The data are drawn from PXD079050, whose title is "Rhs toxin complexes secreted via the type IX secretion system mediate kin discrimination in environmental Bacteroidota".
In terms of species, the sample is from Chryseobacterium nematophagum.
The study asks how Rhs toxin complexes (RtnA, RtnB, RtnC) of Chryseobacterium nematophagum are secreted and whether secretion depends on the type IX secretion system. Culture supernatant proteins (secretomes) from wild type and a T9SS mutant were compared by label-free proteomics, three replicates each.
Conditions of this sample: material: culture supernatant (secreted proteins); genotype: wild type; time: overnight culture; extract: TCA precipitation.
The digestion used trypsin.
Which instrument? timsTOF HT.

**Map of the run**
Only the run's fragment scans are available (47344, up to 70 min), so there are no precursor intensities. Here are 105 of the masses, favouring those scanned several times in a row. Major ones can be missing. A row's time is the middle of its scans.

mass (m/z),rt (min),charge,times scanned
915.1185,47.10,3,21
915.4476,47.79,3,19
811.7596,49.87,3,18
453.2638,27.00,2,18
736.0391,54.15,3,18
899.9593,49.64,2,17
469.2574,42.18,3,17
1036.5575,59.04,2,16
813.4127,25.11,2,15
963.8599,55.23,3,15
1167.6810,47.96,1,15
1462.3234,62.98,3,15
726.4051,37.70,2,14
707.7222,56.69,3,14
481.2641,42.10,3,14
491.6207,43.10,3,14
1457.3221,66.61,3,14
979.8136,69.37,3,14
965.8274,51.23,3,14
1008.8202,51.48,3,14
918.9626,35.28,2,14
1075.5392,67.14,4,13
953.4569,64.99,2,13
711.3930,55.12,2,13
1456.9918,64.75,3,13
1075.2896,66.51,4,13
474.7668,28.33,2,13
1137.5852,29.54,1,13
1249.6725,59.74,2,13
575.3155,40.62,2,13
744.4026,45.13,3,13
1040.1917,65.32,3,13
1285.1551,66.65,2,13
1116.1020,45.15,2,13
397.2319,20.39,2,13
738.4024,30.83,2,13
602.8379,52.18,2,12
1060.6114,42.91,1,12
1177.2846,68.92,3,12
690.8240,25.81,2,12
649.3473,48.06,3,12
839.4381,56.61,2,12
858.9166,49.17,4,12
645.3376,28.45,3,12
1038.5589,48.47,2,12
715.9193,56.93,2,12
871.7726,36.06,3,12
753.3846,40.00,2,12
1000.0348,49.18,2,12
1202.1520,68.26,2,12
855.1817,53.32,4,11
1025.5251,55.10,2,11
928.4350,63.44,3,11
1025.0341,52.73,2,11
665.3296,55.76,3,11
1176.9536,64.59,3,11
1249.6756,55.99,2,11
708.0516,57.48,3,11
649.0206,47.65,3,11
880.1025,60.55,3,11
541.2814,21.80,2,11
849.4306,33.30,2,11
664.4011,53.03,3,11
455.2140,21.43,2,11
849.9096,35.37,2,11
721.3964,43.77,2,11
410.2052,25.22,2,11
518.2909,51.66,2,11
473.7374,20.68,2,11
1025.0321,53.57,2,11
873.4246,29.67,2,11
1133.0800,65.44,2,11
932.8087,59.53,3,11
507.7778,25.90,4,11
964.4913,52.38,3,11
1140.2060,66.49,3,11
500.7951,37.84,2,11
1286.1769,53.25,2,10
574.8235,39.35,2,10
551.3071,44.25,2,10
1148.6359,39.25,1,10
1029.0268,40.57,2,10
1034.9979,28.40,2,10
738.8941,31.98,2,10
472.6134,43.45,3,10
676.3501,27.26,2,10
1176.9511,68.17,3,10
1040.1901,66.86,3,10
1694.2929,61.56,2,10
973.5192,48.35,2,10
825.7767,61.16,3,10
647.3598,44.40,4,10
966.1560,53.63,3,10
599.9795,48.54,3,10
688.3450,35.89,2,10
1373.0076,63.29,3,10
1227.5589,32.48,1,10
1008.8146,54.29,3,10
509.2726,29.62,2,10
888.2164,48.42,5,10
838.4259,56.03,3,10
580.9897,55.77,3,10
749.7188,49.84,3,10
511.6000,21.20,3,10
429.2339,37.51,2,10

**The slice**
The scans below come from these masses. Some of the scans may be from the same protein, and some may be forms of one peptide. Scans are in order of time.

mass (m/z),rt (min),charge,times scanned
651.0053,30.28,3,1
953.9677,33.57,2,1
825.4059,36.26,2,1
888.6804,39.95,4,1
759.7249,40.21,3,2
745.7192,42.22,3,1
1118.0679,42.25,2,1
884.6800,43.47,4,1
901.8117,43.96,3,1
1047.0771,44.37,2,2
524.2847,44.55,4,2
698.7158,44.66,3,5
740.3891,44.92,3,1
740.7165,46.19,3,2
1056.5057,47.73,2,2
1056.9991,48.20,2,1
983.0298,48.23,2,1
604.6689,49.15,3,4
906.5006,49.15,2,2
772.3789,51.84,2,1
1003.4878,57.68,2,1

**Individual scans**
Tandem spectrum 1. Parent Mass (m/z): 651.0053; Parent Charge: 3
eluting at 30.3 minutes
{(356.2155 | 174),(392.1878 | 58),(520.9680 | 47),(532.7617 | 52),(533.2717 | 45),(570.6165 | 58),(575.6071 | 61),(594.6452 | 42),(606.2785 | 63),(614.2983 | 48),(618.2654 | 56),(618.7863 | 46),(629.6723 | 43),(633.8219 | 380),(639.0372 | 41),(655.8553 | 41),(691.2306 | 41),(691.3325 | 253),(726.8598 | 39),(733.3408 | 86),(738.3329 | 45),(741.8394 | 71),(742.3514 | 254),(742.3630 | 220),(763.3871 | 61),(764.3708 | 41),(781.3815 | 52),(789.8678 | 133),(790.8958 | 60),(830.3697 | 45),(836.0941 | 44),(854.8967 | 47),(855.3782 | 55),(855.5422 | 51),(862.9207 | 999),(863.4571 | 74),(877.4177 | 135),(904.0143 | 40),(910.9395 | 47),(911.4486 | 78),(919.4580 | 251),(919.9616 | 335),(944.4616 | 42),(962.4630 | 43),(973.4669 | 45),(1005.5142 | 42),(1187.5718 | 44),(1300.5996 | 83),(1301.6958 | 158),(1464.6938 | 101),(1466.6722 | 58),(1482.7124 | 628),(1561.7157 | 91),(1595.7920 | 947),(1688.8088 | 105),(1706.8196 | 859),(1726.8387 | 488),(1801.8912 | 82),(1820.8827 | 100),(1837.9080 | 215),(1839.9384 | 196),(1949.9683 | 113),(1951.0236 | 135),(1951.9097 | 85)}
Top hit: IIEITDFNKNKNENMK [very high]
Source protein: T9SS C-terminal target domain-containing protein (D1632_09960, A0A3M7LEH2)
What each peak is:
763.3871 → y6
877.4177 → y7
1005.5142 → y8
633.8219 → y10^2
691.3325 → y11^2
1482.7124 → y12
741.8394 → y12^2
1595.7920 → y13
862.9207 → y14^2
1837.9080 → y15
919.4580 → y15^2
356.2155 → b3
618.2654 → y5-NH3
1464.6938 → y12-H2O
733.3408 → y12-NH3^2
789.8678 → y13-NH3^2
1706.8196 → y14-H2O
1820.8827 → y15-NH3
910.9395 → y15-NH3^2
911.4486 → y15-NH3^2 M+1
919.9616 → y15^2 M+1

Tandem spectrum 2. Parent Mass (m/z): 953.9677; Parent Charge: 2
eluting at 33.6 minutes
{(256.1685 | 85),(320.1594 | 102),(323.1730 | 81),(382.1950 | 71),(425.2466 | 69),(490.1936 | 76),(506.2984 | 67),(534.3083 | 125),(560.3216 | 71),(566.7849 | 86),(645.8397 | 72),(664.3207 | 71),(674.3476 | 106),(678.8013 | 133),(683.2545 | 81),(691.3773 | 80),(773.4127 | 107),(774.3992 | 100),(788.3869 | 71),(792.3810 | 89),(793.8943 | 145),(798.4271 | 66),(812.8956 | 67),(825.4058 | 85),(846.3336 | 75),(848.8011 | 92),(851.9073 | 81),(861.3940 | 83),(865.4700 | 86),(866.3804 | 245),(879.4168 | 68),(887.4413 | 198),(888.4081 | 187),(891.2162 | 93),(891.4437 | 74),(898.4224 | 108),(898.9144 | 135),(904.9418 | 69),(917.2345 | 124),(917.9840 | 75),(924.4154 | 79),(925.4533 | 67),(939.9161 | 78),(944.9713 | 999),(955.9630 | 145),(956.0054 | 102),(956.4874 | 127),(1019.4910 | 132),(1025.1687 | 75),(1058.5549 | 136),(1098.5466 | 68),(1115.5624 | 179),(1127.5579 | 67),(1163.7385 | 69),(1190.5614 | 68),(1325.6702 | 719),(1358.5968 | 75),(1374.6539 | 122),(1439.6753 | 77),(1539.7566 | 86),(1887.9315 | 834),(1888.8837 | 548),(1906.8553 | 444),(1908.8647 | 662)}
Top hit: EKYIEEGGIDVNGLENK [high]
Source protein: T9SS C-terminal target domain-containing protein (D1632_09960, A0A3M7LEH2)
What each peak is:
674.3476 → y6
773.4127 → y7
1058.5549 → y10
1115.5624 → y11
825.4058 → y15^2
792.3810 → b6
1019.4910 → b9
1098.5466 → y11-NH3
888.4081 → b8-H2O
944.9713 → precursor-H2O^2

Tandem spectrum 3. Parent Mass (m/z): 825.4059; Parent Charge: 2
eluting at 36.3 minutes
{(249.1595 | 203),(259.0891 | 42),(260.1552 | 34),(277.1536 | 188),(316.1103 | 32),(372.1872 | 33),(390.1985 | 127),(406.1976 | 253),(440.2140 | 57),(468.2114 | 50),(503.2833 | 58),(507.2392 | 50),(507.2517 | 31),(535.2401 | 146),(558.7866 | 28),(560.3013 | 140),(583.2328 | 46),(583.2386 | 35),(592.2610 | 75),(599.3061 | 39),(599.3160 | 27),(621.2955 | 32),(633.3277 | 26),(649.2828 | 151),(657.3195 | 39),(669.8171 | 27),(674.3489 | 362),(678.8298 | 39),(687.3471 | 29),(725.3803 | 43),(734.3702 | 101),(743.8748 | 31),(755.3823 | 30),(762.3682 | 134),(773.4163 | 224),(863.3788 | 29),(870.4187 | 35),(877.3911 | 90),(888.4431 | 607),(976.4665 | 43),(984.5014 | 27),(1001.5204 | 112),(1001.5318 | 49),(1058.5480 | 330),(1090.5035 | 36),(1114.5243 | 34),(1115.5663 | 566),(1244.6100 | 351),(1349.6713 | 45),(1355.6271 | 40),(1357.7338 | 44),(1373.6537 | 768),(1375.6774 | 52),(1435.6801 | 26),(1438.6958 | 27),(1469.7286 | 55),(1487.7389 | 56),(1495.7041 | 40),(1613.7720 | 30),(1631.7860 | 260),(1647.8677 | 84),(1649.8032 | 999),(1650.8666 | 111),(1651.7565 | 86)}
Compared with scan 2, this peptide measures about 257.12 Da lighter. Recurring here: that scan's y6, y7, y10 and y11. Shifted by that mass: scan 2's b9 to 762.3682 (b7 here).
Top hit: YIEEGGIDVNGLENK [very high]
Source protein: T9SS C-terminal target domain-containing protein (D1632_09960, A0A3M7LEH2)
What each peak is:
390.1985 → y3
503.2833 → y4
560.3013 → y5
674.3489 → y6
773.4163 → y7
888.4431 → y8
1001.5318 → y9
1058.5480 → y10
1115.5663 → y11
1244.6100 → y12
1373.6537 → y13
743.8748 → y14^2
277.1536 → b2
406.1976 → b3
535.2401 → b4
592.2610 → b5
649.2828 → b6
762.3682 → b7
877.3911 → b8
976.4665 → b9
1090.5035 → b10
372.1872 → y3-H2O
657.3195 → y6-NH3
984.5014 → y9-NH3
249.1595 → a2
734.3702 → a7
1649.8032 → precursor

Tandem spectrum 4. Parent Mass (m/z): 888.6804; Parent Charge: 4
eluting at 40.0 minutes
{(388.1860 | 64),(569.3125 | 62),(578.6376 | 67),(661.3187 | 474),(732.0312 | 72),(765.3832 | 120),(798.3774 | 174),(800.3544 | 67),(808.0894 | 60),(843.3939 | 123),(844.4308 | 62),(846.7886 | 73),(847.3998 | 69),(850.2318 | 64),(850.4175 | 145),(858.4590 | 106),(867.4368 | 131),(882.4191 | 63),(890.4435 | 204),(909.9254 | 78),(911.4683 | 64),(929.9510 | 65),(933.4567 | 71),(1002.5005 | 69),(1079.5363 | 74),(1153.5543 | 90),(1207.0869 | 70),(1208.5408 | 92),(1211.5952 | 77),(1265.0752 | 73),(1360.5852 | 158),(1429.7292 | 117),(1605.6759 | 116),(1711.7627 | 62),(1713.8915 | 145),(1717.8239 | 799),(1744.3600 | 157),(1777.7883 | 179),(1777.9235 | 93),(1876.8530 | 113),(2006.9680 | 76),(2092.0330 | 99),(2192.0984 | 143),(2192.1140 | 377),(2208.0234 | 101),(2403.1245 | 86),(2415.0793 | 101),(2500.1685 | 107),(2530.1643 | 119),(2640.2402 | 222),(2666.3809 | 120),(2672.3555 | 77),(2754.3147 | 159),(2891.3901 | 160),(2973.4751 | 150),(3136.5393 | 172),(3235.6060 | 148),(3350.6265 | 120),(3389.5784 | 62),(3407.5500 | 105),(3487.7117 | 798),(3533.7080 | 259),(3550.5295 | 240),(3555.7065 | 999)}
Top hit: SNDVYDWHNKTPM[+15.9949]TLGHSTVDLIIHPDNTSK [high]
Source protein: T9SS C-terminal target domain-containing protein (D1632_09960, A0A3M7LEH2)
What each peak is:
661.3187 → y6
798.3774 → y7
911.4683 → y8
569.3125 → y10^2
867.4368 → y16^2
578.6376 → y16^3
2192.0984 → y20
2672.3555 → y24
1429.7292 → y25^2
2973.4751 → y26
3136.5393 → y27
3235.6060 → y28
3350.6265 → y29
1360.5852 → b11
909.9254 → b15^2
2415.0793 → b21
843.3939 → b22^3
2754.3147 → b24
2891.3901 → b25

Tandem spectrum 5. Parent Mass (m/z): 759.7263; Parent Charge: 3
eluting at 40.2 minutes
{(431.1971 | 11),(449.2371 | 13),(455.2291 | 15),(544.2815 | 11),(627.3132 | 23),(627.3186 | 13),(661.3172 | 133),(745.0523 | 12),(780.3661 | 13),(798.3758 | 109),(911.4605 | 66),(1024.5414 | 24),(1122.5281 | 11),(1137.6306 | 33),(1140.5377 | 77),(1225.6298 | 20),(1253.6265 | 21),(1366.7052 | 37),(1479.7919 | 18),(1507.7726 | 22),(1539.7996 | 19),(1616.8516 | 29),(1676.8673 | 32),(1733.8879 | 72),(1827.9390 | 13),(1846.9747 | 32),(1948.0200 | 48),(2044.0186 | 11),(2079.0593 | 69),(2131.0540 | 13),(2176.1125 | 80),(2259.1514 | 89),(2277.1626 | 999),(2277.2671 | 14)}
Compared with scan 4, this peptide measures about 1274.54 Da lighter. Shared peaks include scan 4's y6, y7 and y8. Shifted by that mass: that scan's b21 to 1140.5377 (b11 here), b24 to 1479.7919 (b14 here), b25 to 1616.8516 (b15 here).
Top hit: TPMTLGHSTVDLIIHPDNTSK [very high]
Source protein: T9SS C-terminal target domain-containing protein (D1632_09960, A0A3M7LEH2)
What each peak is:
449.2371 → y4
661.3172 → y6
798.3758 → y7
911.4605 → y8
1024.5414 → y9
1137.6306 → y10
1539.7996 → y14
1676.8673 → y15
1733.8879 → y16
1846.9747 → y17
1948.0200 → y18
2079.0593 → y19
2176.1125 → y20
431.1971 → b4
544.2815 → b5
1140.5377 → b11
1253.6265 → b12
627.3132 → b12^2
1366.7052 → b13
1479.7919 → b14
1616.8516 → b15
2044.0186 → b19
2131.0540 → b20
780.3661 → y7-H2O
1122.5281 → b11-H2O
1225.6298 → a12
2277.1626 → precursor

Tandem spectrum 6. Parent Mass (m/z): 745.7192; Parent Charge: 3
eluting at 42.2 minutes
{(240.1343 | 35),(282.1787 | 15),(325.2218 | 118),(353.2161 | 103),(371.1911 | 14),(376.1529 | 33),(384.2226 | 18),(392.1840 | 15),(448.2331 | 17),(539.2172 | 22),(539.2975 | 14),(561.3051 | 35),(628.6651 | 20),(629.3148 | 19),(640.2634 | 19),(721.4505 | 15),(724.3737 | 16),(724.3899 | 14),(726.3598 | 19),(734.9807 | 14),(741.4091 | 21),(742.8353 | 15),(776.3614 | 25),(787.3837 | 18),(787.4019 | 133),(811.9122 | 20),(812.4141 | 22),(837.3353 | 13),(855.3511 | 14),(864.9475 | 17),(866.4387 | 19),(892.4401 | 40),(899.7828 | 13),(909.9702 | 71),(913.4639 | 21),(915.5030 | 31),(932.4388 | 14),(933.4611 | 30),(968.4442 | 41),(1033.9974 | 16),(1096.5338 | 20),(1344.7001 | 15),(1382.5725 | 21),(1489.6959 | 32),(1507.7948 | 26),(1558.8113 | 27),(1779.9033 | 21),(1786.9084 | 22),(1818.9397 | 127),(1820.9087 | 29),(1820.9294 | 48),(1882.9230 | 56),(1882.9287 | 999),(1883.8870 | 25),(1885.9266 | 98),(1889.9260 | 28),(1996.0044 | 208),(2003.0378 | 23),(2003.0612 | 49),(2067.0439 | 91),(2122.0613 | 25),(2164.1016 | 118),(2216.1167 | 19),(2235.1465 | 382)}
Top hit: APAIPYDYTSQIKPELPGM[+15.9949]K [very high]
Source protein: T9SS C-terminal target domain-containing protein (D1632_09960, A0A3M7LEH2)
What each peak is:
561.3051 → y5
787.4019 → y7
915.5030 → y8
1507.7948 → y13
811.9122 → y14^2
1882.9230 → y16
1996.0044 → y17
2067.0439 → y18
2164.1016 → y19
240.1343 → b3
353.2161 → b4
384.2226 → y4-CH4SO
1558.8113 → y14-CH4SO
933.4611 → y16-NH3^2
2003.0378 → y18-CH4SO
325.2218 → a4
2235.1465 → precursor
282.1787 → int(PAI)
376.1529 → int(PYD)
539.2172 → int(PYDY)
640.2634 → int(PYDYT)
812.4141 → y14^2 M+1

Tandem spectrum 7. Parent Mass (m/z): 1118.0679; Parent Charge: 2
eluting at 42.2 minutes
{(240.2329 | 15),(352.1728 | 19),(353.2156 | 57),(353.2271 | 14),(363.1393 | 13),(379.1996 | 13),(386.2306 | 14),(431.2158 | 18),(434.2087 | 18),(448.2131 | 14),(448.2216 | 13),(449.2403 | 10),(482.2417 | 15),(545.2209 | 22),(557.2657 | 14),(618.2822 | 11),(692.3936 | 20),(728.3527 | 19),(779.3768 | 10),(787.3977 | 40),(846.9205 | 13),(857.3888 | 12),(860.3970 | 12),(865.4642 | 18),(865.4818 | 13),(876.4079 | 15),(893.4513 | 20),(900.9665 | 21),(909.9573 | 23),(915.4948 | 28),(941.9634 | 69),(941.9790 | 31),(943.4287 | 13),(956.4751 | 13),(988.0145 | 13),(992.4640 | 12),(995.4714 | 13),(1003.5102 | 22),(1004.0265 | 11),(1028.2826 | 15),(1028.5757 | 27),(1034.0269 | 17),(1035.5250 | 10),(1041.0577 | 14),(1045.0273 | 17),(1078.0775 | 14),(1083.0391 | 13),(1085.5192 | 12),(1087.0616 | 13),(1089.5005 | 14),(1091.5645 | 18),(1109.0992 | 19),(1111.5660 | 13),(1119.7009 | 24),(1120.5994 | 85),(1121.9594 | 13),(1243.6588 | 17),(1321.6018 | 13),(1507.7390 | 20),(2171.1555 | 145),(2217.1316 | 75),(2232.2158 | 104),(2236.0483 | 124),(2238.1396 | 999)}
Same neutral mass as scan 6, in a different charge state and at about the same time. Shared peaks include scan 6's b4, y7 and y8.
Top hit: APAIPYDYTSQIKPELPGM[+15.9949]K [high]
Source protein: T9SS C-terminal target domain-containing protein (D1632_09960, A0A3M7LEH2)
What each peak is:
448.2216 → y4
787.3977 → y7
915.4948 → y8
1028.5757 → y9
1243.6588 → y11
893.4513 → y15^2
941.9634 → y16^2
1034.0269 → y18^2
353.2156 → b4
728.3527 → b7
992.4640 → b9
1045.0273 → b19^2
909.9573 → y16-CH4SO^2

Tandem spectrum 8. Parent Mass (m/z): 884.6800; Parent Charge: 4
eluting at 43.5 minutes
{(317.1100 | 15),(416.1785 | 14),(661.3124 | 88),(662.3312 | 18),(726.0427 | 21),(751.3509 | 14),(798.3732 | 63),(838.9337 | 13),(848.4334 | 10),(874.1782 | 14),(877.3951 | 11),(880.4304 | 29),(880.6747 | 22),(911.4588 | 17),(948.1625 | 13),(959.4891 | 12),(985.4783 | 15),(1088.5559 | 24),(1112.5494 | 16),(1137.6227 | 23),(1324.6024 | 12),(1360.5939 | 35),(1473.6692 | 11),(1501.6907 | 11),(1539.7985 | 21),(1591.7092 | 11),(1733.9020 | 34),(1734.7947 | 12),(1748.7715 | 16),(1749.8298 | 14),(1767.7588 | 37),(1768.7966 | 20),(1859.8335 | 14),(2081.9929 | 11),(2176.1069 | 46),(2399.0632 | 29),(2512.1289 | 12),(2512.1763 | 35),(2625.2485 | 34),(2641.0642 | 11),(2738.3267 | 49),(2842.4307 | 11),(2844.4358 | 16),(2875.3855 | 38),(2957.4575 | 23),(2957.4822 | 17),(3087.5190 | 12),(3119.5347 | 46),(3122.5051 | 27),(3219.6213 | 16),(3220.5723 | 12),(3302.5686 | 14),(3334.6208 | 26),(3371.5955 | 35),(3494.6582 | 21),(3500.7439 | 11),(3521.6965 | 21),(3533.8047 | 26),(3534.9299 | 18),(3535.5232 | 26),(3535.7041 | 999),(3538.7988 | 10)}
Compared with scan 4, this peptide measures about 16.00 Da lighter. Recurring here: scan 4's b11, y6, y7 and y8. Moved by the same mass: that scan's b21 to 2399.0632, b24 to 2738.3267, b25 to 2875.3855, y20 to 2176.1069, y26 to 2957.4575.
Top hit: SNDVYDWHNKTPMTLGHSTVDLIIHPDNTSK [very high]
Source protein: T9SS C-terminal target domain-containing protein (D1632_09960, A0A3M7LEH2)
What each peak is:
661.3124 → y6
798.3732 → y7
911.4588 → y8
1137.6227 → y10
1539.7985 → y14
838.9337 → y15^2
1733.9020 → y16
2176.1069 → y20
1088.5559 → y20^2
726.0427 → y20^3
2842.4307 → y25
2957.4575 → y26
3219.6213 → y28
3334.6208 → y29
317.1100 → b3
416.1785 → b4
1360.5939 → b11
1859.8335 → b16
2399.0632 → b21
2512.1763 → b22
2625.2485 → b23
2738.3267 → b24
2875.3855 → b25
3302.5686 → b29
3371.5955 → b30-H2O
880.4304 → precursor-NH3^4
3535.7041 → precursor
880.6747 → precursor-NH3^4 M+1

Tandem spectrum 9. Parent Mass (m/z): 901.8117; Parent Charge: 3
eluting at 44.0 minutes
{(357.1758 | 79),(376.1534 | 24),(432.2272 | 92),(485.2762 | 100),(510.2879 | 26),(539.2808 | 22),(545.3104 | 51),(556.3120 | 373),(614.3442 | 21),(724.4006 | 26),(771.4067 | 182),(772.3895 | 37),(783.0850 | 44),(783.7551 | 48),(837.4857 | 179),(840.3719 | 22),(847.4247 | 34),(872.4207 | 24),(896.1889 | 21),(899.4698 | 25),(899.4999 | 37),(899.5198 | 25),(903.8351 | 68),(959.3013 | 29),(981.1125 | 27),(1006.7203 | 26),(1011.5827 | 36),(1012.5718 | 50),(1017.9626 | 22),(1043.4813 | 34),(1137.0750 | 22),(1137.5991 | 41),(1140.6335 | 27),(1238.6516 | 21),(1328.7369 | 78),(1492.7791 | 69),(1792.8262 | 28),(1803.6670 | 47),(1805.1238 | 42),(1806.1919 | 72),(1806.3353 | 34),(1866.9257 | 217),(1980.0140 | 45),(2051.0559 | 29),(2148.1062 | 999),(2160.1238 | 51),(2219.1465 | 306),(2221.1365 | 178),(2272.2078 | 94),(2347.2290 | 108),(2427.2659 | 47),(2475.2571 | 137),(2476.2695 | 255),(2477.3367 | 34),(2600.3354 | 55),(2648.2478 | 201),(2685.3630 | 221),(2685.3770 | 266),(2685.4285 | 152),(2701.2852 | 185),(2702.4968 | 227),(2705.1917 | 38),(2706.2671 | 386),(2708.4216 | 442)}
Top hit: NIEKAPAIPYDYTSQIKPELPGMK [very high]
Source protein: T9SS C-terminal target domain-containing protein (D1632_09960, A0A3M7LEH2)
What each peak is:
432.2272 → y4
545.3104 → y5
771.4067 → y7
899.4999 → y8
1012.5718 → y9
1140.6335 → y10
614.3442 → y11^2
1328.7369 → y12
1866.9257 → y16
1980.0140 → y17
2051.0559 → y18
2148.1062 → y19
2219.1465 → y20
2347.2290 → y21
783.0850 → y21^3
2476.2695 → y22
1238.6516 → y22^2
357.1758 → b3
485.2762 → b4
556.3120 → b5
724.4006 → b7
837.4857 → b8
2272.2078 → b20
539.2808 → b5-NH3
376.1534 → int(PYD)

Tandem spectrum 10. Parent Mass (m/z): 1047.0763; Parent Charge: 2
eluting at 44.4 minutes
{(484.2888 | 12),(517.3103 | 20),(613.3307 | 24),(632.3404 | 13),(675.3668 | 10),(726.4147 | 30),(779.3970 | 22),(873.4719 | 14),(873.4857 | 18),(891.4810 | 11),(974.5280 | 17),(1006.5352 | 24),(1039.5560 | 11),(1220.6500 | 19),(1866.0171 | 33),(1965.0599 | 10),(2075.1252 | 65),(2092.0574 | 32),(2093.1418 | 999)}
Top hit: INKQELFTINIFDQNKK [very high]
Source protein: T9SS C-terminal target domain-containing protein (D1632_09960, A0A3M7LEH2)
What each peak is:
517.3103 → y4
632.3404 → y5
1006.5352 → y8
1866.0171 → y15
484.2888 → b4
613.3307 → b5
726.4147 → b6
873.4857 → b7
974.5280 → b8
675.3668 → y11-H2O^2
2093.1418 → precursor

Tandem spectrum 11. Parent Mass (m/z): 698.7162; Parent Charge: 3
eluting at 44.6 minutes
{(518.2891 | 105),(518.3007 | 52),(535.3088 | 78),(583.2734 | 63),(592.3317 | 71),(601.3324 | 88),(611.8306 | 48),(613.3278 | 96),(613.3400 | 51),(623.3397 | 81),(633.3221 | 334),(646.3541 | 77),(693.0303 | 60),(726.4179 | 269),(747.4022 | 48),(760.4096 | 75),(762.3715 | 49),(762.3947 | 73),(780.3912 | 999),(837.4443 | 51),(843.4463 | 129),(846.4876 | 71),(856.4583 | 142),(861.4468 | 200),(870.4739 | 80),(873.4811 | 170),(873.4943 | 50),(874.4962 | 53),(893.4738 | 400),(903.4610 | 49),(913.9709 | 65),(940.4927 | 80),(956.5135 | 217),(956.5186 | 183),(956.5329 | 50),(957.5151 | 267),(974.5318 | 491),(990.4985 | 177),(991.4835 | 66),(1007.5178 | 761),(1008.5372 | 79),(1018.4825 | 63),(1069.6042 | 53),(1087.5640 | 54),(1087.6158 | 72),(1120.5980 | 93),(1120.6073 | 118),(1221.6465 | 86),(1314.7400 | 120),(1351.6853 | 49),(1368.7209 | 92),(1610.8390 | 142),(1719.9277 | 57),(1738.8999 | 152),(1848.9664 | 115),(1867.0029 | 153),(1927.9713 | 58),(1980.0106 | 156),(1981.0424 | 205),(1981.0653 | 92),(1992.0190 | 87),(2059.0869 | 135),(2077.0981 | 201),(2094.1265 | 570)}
Compared with scan 10, the neutral mass is about 0.99 Da heavier. Recurring here: scan 10's b5, b6, b7 and b8. Shifted by that mass: scan 10's y4 to 518.2891, y5 to 633.3221, y8 to 1007.5178, y15 to 1867.0029.
Top hit: INKQELFTINIFDQ[+0.9840]NKK [low]; alternatively INKQELFTINIFDQN[+0.9840]KK [very low]
Localization is not certain.
Source protein: T9SS C-terminal target domain-containing protein (D1632_09960, A0A3M7LEH2)
What each peak is (best match):
518.2891 → y4
633.3221 → y5
780.3912 → y6
893.4738 → y7
1007.5178 → y8
1120.5980 → y9
1221.6465 → y10
1368.7209 → y11
1610.8390 → y13
1738.8999 → y14
1867.0029 → y15
1981.0424 → y16
613.3278 → b5
726.4179 → b6
873.4811 → b7
974.5318 → b8
1087.6158 → b9
601.3324 → b10^2
1314.7400 → b11
762.3715 → y6-H2O
990.4985 → y8-NH3
1351.6853 → y11-NH3
861.4468 → y14-NH3^2
1848.9664 → y15-H2O
856.4583 → b7-NH3
956.5186 → b8-H2O
957.5151 → b8-NH3
1069.6042 → b9-H2O
535.3088 → b9-H2O^2
592.3317 → b10-H2O^2
693.0303 → precursor-NH3^3
2094.1265 → precursor

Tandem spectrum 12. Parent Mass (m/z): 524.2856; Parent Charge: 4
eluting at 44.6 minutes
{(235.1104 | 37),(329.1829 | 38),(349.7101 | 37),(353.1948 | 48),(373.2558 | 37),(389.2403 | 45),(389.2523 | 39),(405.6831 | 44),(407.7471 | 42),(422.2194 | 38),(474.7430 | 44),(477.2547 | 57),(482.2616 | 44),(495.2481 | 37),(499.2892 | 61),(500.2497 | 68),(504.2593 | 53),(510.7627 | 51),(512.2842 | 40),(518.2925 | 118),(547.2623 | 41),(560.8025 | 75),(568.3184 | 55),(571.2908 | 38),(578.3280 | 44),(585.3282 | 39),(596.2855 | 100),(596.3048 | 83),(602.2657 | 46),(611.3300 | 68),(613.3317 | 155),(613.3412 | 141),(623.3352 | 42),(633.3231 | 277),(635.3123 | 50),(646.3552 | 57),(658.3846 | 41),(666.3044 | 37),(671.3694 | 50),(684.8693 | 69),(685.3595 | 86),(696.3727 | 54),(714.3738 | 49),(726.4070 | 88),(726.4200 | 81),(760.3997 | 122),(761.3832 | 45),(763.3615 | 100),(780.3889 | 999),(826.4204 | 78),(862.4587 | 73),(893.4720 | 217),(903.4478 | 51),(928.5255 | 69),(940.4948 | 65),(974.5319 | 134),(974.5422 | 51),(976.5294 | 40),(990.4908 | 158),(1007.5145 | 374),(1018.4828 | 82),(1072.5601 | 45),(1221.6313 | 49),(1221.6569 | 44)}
Compared with scan 10, this peptide measures about 0.98 Da heavier. Recurring here: that scan's b5, b6 and b8. Moved by the same mass: scan 10's y4 to 518.2925, y5 to 633.3231, y8 to 1007.5145.
Top hit: INKQELFTINIFDQ[+0.9840]NKK [high]; alternatively INKQELFTINIFDQN[+0.9840]KK [very low]
Localization is not certain.
Source protein: T9SS C-terminal target domain-containing protein (D1632_09960, A0A3M7LEH2)
What each peak is (best match):
389.2523 → y3
518.2925 → y4
633.3231 → y5
780.3889 → y6
893.4720 → y7
1007.5145 → y8
504.2593 → y8^2
560.8025 → y9^2
1221.6569 → y10
611.3300 → y10^2
684.8693 → y11^2
613.3317 → b5
726.4200 → b6
974.5319 → b8
763.3615 → y6-NH3
990.4908 → y8-NH3
495.2481 → y8-H2O^2
596.3048 → b5-NH3
329.1829 → int(TIN)
499.2892 → int(KQEL)
500.2497 → int(NKQE)

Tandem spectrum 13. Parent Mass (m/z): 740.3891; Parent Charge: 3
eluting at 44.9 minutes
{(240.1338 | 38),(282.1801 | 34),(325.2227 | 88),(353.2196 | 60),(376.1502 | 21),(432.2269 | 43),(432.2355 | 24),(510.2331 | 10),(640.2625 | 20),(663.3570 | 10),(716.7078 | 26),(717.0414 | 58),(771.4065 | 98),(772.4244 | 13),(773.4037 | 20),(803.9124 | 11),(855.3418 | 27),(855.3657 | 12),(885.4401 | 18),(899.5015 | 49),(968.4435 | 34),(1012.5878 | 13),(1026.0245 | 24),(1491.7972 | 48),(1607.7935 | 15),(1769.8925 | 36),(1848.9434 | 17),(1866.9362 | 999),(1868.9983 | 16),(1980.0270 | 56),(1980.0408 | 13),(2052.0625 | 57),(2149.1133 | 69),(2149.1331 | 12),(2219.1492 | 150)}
Compared with scan 7, the neutral mass is about 15.98 Da lighter. Shared peaks include that scan's b4. Shifted by that mass, divided by the ion's charge: that scan's y7 to 771.4065, y8 to 899.5015, y9 to 1012.5878, y18^2 to 1026.0245.
Top hit: APAIPYDYTSQIKPELPGMK [very high]
Source protein: T9SS C-terminal target domain-containing protein (D1632_09960, A0A3M7LEH2)
What each peak is:
432.2269 → y4
771.4065 → y7
899.5015 → y8
1012.5878 → y9
1491.7972 → y13
803.9124 → y14^2
1769.8925 → y15
885.4401 → y15^2
1866.9362 → y16
1980.0270 → y17
1026.0245 → y18^2
716.7078 → y19^3
240.1338 → b3
353.2196 → b4
773.4037 → b14^2
1848.9434 → y16-H2O
325.2227 → a4
2219.1492 → precursor
282.1801 → int(PAI)
376.1502 → int(PYD)
640.2625 → int(PYDYT)
717.0414 → y19^3 M+1

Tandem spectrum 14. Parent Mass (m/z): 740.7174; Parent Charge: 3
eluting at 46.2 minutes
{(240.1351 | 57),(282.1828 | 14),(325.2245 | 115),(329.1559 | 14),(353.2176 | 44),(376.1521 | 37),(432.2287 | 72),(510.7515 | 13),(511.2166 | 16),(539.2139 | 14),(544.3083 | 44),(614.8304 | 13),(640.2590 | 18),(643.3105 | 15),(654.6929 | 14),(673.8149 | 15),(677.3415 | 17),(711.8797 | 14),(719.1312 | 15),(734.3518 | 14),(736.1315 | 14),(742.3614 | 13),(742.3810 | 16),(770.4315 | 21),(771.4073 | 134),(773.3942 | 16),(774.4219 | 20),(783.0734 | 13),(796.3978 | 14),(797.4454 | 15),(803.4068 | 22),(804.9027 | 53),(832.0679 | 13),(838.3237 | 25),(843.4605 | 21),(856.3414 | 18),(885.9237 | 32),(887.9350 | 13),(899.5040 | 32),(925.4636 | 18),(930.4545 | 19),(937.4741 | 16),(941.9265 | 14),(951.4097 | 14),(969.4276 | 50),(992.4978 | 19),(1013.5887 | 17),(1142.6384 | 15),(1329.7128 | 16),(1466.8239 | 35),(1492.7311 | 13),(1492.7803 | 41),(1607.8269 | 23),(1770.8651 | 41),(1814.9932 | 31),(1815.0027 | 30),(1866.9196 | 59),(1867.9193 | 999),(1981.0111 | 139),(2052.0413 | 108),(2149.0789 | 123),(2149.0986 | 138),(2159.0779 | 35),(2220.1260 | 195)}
Relative to scan 13, this peptide measures about 0.98 Da heavier. Shared peaks include scan 13's b3, b4, y4, y7 and y8. Shifted by that mass: that scan's y13 to 1492.7803, y15 to 1770.8651, y16 to 1867.9193, y17 to 1981.0111.
Top hit: APAIPYDYTSQ[+0.9840]IKPELPGMK [high]
Source protein: T9SS C-terminal target domain-containing protein (D1632_09960, A0A3M7LEH2)
What each peak is:
432.2287 → y4
771.4073 → y7
899.5040 → y8
614.8304 → y11^2
1329.7128 → y12
1492.7803 → y13
1770.8651 → y15
1867.9193 → y16
1981.0111 → y17
2052.0413 → y18
2149.0789 → y19
240.1351 → b3
353.2176 → b4
925.4636 → y16-H2O^2
325.2245 → a4
2220.1260 → precursor
282.1828 → int(PAI)
376.1521 → int(PYD)
539.2139 → int(PYDY)
640.2590 → int(PYDYT)

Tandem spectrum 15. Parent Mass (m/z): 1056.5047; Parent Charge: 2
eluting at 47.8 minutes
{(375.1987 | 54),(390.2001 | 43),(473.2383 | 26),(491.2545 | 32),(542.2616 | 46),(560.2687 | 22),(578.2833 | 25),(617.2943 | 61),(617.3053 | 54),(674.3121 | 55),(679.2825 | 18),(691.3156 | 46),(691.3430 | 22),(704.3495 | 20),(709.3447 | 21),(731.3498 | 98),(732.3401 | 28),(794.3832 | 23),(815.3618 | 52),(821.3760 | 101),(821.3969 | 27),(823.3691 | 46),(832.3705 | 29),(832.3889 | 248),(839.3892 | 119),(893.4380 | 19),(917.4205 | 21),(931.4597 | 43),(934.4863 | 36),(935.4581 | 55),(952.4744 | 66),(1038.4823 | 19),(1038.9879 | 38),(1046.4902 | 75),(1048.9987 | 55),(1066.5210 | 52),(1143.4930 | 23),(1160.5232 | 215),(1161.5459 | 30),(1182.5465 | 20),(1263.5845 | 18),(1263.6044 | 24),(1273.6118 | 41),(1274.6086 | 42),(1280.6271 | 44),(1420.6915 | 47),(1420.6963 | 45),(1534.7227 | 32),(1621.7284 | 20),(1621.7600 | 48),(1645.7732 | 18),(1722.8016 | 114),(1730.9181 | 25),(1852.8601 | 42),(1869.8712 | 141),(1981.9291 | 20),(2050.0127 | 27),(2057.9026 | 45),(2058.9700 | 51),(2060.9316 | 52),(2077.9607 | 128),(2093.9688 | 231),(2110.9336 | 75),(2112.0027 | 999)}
Top hit: ELFTSNFINDVTNNQNNK [very high]
Source protein: T9SS C-terminal target domain-containing protein (D1632_09960, A0A3M7LEH2)
What each peak is:
375.1987 → y3
617.3053 → y5
731.3498 → y6
832.3889 → y7
931.4597 → y8
1046.4902 → y9
1160.5232 → y10
1273.6118 → y11
1420.6915 → y12
1534.7227 → y13
1621.7600 → y14
1722.8016 → y15
1869.8712 → y16
935.4581 → y16^2
390.2001 → b3
491.2545 → b4
578.2833 → b5
839.3892 → b7
952.4744 → b8
1066.5210 → b9
1280.6271 → b11
815.3618 → y7-NH3
1143.4930 → y10-NH3
1852.8601 → y16-NH3
473.2383 → b4-H2O
560.2687 → b5-H2O
674.3121 → b6-H2O
821.3760 → b7-H2O
1263.5845 → b11-NH3
2112.0027 → precursor
1274.6086 → y11 M+1

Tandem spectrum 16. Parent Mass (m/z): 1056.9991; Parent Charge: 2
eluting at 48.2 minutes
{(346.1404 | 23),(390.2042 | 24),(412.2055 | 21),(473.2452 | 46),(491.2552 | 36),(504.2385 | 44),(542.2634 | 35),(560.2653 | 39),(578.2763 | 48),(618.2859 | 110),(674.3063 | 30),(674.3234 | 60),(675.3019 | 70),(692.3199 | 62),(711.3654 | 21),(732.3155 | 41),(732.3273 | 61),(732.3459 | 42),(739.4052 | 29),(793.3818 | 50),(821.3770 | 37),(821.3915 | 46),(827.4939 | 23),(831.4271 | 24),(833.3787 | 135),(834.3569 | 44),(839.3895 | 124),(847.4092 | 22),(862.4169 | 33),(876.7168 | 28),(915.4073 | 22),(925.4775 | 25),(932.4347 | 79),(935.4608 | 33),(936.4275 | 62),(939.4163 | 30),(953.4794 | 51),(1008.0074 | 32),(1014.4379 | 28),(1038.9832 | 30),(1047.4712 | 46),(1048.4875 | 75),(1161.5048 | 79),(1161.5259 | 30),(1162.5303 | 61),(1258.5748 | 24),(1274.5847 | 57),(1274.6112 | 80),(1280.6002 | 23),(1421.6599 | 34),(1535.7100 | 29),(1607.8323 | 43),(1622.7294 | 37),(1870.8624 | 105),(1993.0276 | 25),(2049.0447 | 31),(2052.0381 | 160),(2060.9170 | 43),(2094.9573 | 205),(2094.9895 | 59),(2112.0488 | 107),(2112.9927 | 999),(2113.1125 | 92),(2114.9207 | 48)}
Top hit: ELFTSNFINDVTNNQNN[+0.9840]K [very low]; alternatively ELFTSNFINDVTNNQ[+0.9840]NNK [very low]; alternatively ELFTSNFINDVTNNQN[+0.9840]NK [very low]
Localization is not certain.
Source protein: T9SS C-terminal target domain-containing protein (D1632_09960, A0A3M7LEH2)
What each peak is (best match):
504.2385 → y4
618.2859 → y5
732.3273 → y6
833.3787 → y7
932.4347 → y8
1047.4712 → y9
1161.5048 → y10
1274.5847 → y11
1421.6599 → y12
1535.7100 → y13
1622.7294 → y14
1870.8624 → y16
390.2042 → b3
491.2552 → b4
578.2763 → b5
692.3199 → b6
839.3895 → b7
1280.6002 → b11
915.4073 → y8-NH3
473.2452 → b4-H2O
560.2653 → b5-H2O
674.3063 → b6-H2O
675.3019 → b6-NH3
821.3770 → b7-H2O
935.4608 → b8-NH3
1048.4875 → precursor-NH3^2

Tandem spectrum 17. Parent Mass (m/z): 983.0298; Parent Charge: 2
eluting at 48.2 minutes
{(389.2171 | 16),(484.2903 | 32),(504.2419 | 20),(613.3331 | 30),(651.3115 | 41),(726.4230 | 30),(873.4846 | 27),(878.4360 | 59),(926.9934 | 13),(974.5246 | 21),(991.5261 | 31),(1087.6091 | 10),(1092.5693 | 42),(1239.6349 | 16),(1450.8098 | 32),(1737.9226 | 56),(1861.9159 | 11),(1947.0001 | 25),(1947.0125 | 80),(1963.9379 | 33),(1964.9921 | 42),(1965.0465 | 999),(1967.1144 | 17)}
Against scan 10, this peptide measures about 128.09 Da lighter. Recurring here: scan 10's b4, b5, b6, b7 and b8. Moved by the same mass: that scan's y4 to 389.2171 (y3 here), y5 to 504.2419 (y4 here), y8 to 878.4360 (y7 here), y15 to 1737.9226 (y14 here).
Top hit: INKQELFTINIFDQNK [very high]
Source protein: T9SS C-terminal target domain-containing protein (D1632_09960, A0A3M7LEH2)
What each peak is:
389.2171 → y3
504.2419 → y4
651.3115 → y5
878.4360 → y7
991.5261 → y8
1092.5693 → y9
1239.6349 → y10
1737.9226 → y14
484.2903 → b4
613.3331 → b5
726.4230 → b6
873.4846 → b7
974.5246 → b8
1087.6091 → b9
1965.0465 → precursor

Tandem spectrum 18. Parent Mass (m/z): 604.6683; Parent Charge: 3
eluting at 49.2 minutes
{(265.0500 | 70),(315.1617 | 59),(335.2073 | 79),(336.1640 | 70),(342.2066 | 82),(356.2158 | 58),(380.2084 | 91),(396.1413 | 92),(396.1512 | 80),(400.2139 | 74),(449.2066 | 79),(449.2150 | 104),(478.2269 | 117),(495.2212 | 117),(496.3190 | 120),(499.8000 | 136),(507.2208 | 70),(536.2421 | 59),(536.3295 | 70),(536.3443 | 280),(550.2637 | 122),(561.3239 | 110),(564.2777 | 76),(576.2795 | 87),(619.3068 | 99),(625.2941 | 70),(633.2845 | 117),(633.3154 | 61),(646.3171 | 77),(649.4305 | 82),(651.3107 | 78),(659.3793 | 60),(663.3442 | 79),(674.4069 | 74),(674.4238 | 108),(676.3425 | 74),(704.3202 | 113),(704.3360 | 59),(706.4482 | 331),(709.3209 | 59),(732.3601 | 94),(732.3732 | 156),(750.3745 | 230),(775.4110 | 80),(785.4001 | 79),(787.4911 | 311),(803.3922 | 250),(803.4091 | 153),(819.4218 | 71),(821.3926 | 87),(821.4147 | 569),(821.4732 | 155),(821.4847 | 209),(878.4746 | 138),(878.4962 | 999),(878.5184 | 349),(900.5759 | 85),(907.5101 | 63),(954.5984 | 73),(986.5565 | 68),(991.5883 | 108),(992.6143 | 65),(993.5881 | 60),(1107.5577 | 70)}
Top hit: VPHTDLSALGDGIYLLK [very high]
Source protein: T9SS C-terminal target domain-containing protein (D1632_09960, A0A3M7LEH2)
What each peak is:
536.3443 → y4
649.4305 → y5
706.4482 → y6
821.4732 → y7
878.4962 → y8
991.5883 → y9
550.2637 → b5
663.3442 → b6
750.3745 → b7
821.4147 → b8
732.3732 → b7-H2O
803.4091 → b8-H2O
336.1640 → int(PHT)
564.2777 → int(PHTDL)
651.3107 → int(PHTDLS)

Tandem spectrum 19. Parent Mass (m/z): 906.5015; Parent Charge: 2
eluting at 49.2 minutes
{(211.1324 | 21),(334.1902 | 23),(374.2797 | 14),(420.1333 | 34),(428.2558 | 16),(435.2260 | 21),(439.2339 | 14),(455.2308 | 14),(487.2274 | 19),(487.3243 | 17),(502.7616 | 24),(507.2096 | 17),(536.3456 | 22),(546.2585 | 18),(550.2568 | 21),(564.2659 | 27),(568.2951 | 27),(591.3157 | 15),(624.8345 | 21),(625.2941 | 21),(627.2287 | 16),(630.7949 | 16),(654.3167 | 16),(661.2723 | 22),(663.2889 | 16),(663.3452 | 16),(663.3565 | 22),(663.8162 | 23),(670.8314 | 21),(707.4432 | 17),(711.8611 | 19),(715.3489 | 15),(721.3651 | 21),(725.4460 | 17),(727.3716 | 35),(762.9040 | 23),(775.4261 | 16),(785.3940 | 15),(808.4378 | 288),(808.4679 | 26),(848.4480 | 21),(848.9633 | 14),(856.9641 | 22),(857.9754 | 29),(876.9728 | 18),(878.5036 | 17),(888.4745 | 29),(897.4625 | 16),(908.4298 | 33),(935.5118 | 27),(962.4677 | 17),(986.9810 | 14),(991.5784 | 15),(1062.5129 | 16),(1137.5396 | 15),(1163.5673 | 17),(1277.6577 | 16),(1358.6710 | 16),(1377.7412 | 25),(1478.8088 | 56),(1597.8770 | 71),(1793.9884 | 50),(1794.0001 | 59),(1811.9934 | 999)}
Same neutral mass as scan 18, in a different charge state and at about the same time. Shared peaks include that scan's b5, b6, y4, y8 and y9.
Top hit: VPHTDLSALGDGIYLLK [very high]
Source protein: T9SS C-terminal target domain-containing protein (D1632_09960, A0A3M7LEH2)
What each peak is:
536.3456 → y4
878.5036 → y8
991.5784 → y9
1377.7412 → y13
1478.8088 → y14
808.4378 → y15^2
856.9641 → y16^2
334.1902 → b3
550.2568 → b5
663.3452 → b6
1163.5673 → b12
1597.8770 → y15-H2O
848.4480 → y16-NH3^2
1811.9934 → precursor

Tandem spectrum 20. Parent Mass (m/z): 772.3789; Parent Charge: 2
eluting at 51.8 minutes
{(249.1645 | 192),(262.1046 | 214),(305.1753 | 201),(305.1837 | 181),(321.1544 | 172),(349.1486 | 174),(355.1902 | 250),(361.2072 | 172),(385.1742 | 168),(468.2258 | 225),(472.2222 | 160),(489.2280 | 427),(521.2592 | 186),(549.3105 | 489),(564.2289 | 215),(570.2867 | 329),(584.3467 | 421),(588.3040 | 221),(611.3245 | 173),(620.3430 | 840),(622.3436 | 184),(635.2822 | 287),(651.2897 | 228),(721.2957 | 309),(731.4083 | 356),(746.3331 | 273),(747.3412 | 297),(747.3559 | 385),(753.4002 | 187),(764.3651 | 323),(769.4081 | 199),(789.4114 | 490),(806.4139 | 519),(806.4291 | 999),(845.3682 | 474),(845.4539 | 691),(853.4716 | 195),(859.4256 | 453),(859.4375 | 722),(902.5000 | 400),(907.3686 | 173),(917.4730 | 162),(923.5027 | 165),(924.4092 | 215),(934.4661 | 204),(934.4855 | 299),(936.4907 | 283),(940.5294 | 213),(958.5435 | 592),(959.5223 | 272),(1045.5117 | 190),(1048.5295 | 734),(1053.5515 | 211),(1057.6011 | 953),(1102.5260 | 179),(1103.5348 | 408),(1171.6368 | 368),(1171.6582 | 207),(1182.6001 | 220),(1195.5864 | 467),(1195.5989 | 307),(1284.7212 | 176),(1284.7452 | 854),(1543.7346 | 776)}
Top hit: SGGFFNQWAMLASK [very high]
Source protein: T9SS C-terminal target domain-containing protein (D1632_09960, A0A3M7LEH2)
What each peak is:
305.1837 → y3
549.3105 → y5
620.3430 → y6
806.4291 → y7
934.4855 → y8
1048.5295 → y9
1195.5989 → y10
349.1486 → b4
924.4092 → b8
789.4114 → y7-NH3
917.4730 → y8-NH3
721.2957 → b7-NH3
907.3686 → b8-NH3
1543.7346 → precursor

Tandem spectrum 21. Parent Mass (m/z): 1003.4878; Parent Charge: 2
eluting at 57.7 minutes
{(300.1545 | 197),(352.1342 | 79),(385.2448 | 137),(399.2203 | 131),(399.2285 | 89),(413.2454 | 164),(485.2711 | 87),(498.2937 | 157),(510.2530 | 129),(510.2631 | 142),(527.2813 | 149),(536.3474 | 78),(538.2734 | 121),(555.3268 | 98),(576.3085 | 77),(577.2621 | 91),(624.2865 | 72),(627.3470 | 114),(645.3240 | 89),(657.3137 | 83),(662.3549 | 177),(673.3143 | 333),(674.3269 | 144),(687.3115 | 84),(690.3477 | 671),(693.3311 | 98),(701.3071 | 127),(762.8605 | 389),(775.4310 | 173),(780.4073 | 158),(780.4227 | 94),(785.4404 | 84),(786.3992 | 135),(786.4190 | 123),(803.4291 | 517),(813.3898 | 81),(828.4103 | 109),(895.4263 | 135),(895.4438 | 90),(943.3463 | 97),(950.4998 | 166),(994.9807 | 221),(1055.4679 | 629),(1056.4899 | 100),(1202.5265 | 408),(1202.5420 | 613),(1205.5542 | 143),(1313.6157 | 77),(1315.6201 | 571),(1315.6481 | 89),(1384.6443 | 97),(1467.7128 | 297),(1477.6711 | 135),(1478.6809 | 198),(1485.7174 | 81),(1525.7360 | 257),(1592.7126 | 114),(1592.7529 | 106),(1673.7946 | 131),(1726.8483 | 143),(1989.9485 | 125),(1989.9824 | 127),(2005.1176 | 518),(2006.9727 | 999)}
Top hit: no peptide assigned
A peptide near this m/z would explain some peaks: LGEINYIFC[+57.0215]DDEYLLK, 2+, precursor 1002.99. Ions: b3 300.1545, b5 527.2813, y4 536.3474, b6 690.3477, b7 803.4291, y7 895.4438, b8 950.4998, y8 1055.4679, y9 1202.5420, y10 1315.6201, y11 1478.6809

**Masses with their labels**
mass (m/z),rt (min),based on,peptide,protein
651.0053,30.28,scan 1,IIEITDFNKNKNENMK,T9SS C-terminal target domain-containing protein (A0A3M7LEH2)
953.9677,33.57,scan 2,EKYIEEGGIDVNGLENK,T9SS C-terminal target domain-containing protein (A0A3M7LEH2)
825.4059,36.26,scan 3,YIEEGGIDVNGLENK,T9SS C-terminal target domain-containing protein (A0A3M7LEH2)
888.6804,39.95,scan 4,SNDVYDWHNKTPM[+15.9949]TLGHSTVDLIIHPDNTSK,T9SS C-terminal target domain-containing protein (A0A3M7LEH2)
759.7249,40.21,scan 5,TPMTLGHSTVDLIIHPDNTSK,T9SS C-terminal target domain-containing protein (A0A3M7LEH2)
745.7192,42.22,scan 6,APAIPYDYTSQIKPELPGM[+15.9949]K,T9SS C-terminal target domain-containing protein (A0A3M7LEH2)
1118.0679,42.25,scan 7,APAIPYDYTSQIKPELPGM[+15.9949]K,T9SS C-terminal target domain-containing protein (A0A3M7LEH2)
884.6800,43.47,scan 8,SNDVYDWHNKTPMTLGHSTVDLIIHPDNTSK,T9SS C-terminal target domain-containing protein (A0A3M7LEH2)
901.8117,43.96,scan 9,NIEKAPAIPYDYTSQIKPELPGMK,T9SS C-terminal target domain-containing protein (A0A3M7LEH2)
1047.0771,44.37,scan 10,INKQELFTINIFDQNKK,T9SS C-terminal target domain-containing protein (A0A3M7LEH2)
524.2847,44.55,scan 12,INKQELFTINIFDQ[+0.9840]NKK (site uncertain),T9SS C-terminal target domain-containing protein (A0A3M7LEH2)
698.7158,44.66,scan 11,INKQELFTINIFDQ[+0.9840]NKK (site uncertain),T9SS C-terminal target domain-containing protein (A0A3M7LEH2)
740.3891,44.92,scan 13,APAIPYDYTSQIKPELPGMK,T9SS C-terminal target domain-containing protein (A0A3M7LEH2)
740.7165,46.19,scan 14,APAIPYDYTSQ[+0.9840]IKPELPGMK,T9SS C-terminal target domain-containing protein (A0A3M7LEH2)
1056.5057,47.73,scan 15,ELFTSNFINDVTNNQNNK,T9SS C-terminal target domain-containing protein (A0A3M7LEH2)
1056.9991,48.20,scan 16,ELFTSNFINDVTNNQNN[+0.9840]K (site uncertain),T9SS C-terminal target domain-containing protein (A0A3M7LEH2)
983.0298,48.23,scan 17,INKQELFTINIFDQNK,T9SS C-terminal target domain-containing protein (A0A3M7LEH2)
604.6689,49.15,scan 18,VPHTDLSALGDGIYLLK,T9SS C-terminal target domain-containing protein (A0A3M7LEH2)
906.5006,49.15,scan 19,VPHTDLSALGDGIYLLK,T9SS C-terminal target domain-containing protein (A0A3M7LEH2)
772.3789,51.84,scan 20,SGGFFNQWAMLASK,T9SS C-terminal target domain-containing protein (A0A3M7LEH2)
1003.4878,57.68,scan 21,unlabelled,-

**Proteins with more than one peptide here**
- Scans 1, 2, 3, 4, 5, 6, 7, 8, 9, 10, 11, 12, 13, 14, 15, 16, 17, 18, 19 and 20: 12 peptides of T9SS C-terminal target domain-containing protein (D1632_09960, A0A3M7LEH2). These scans cover residues 300-317, 324-354, 403-473, 511-527 and 535-551 of its 651 residues.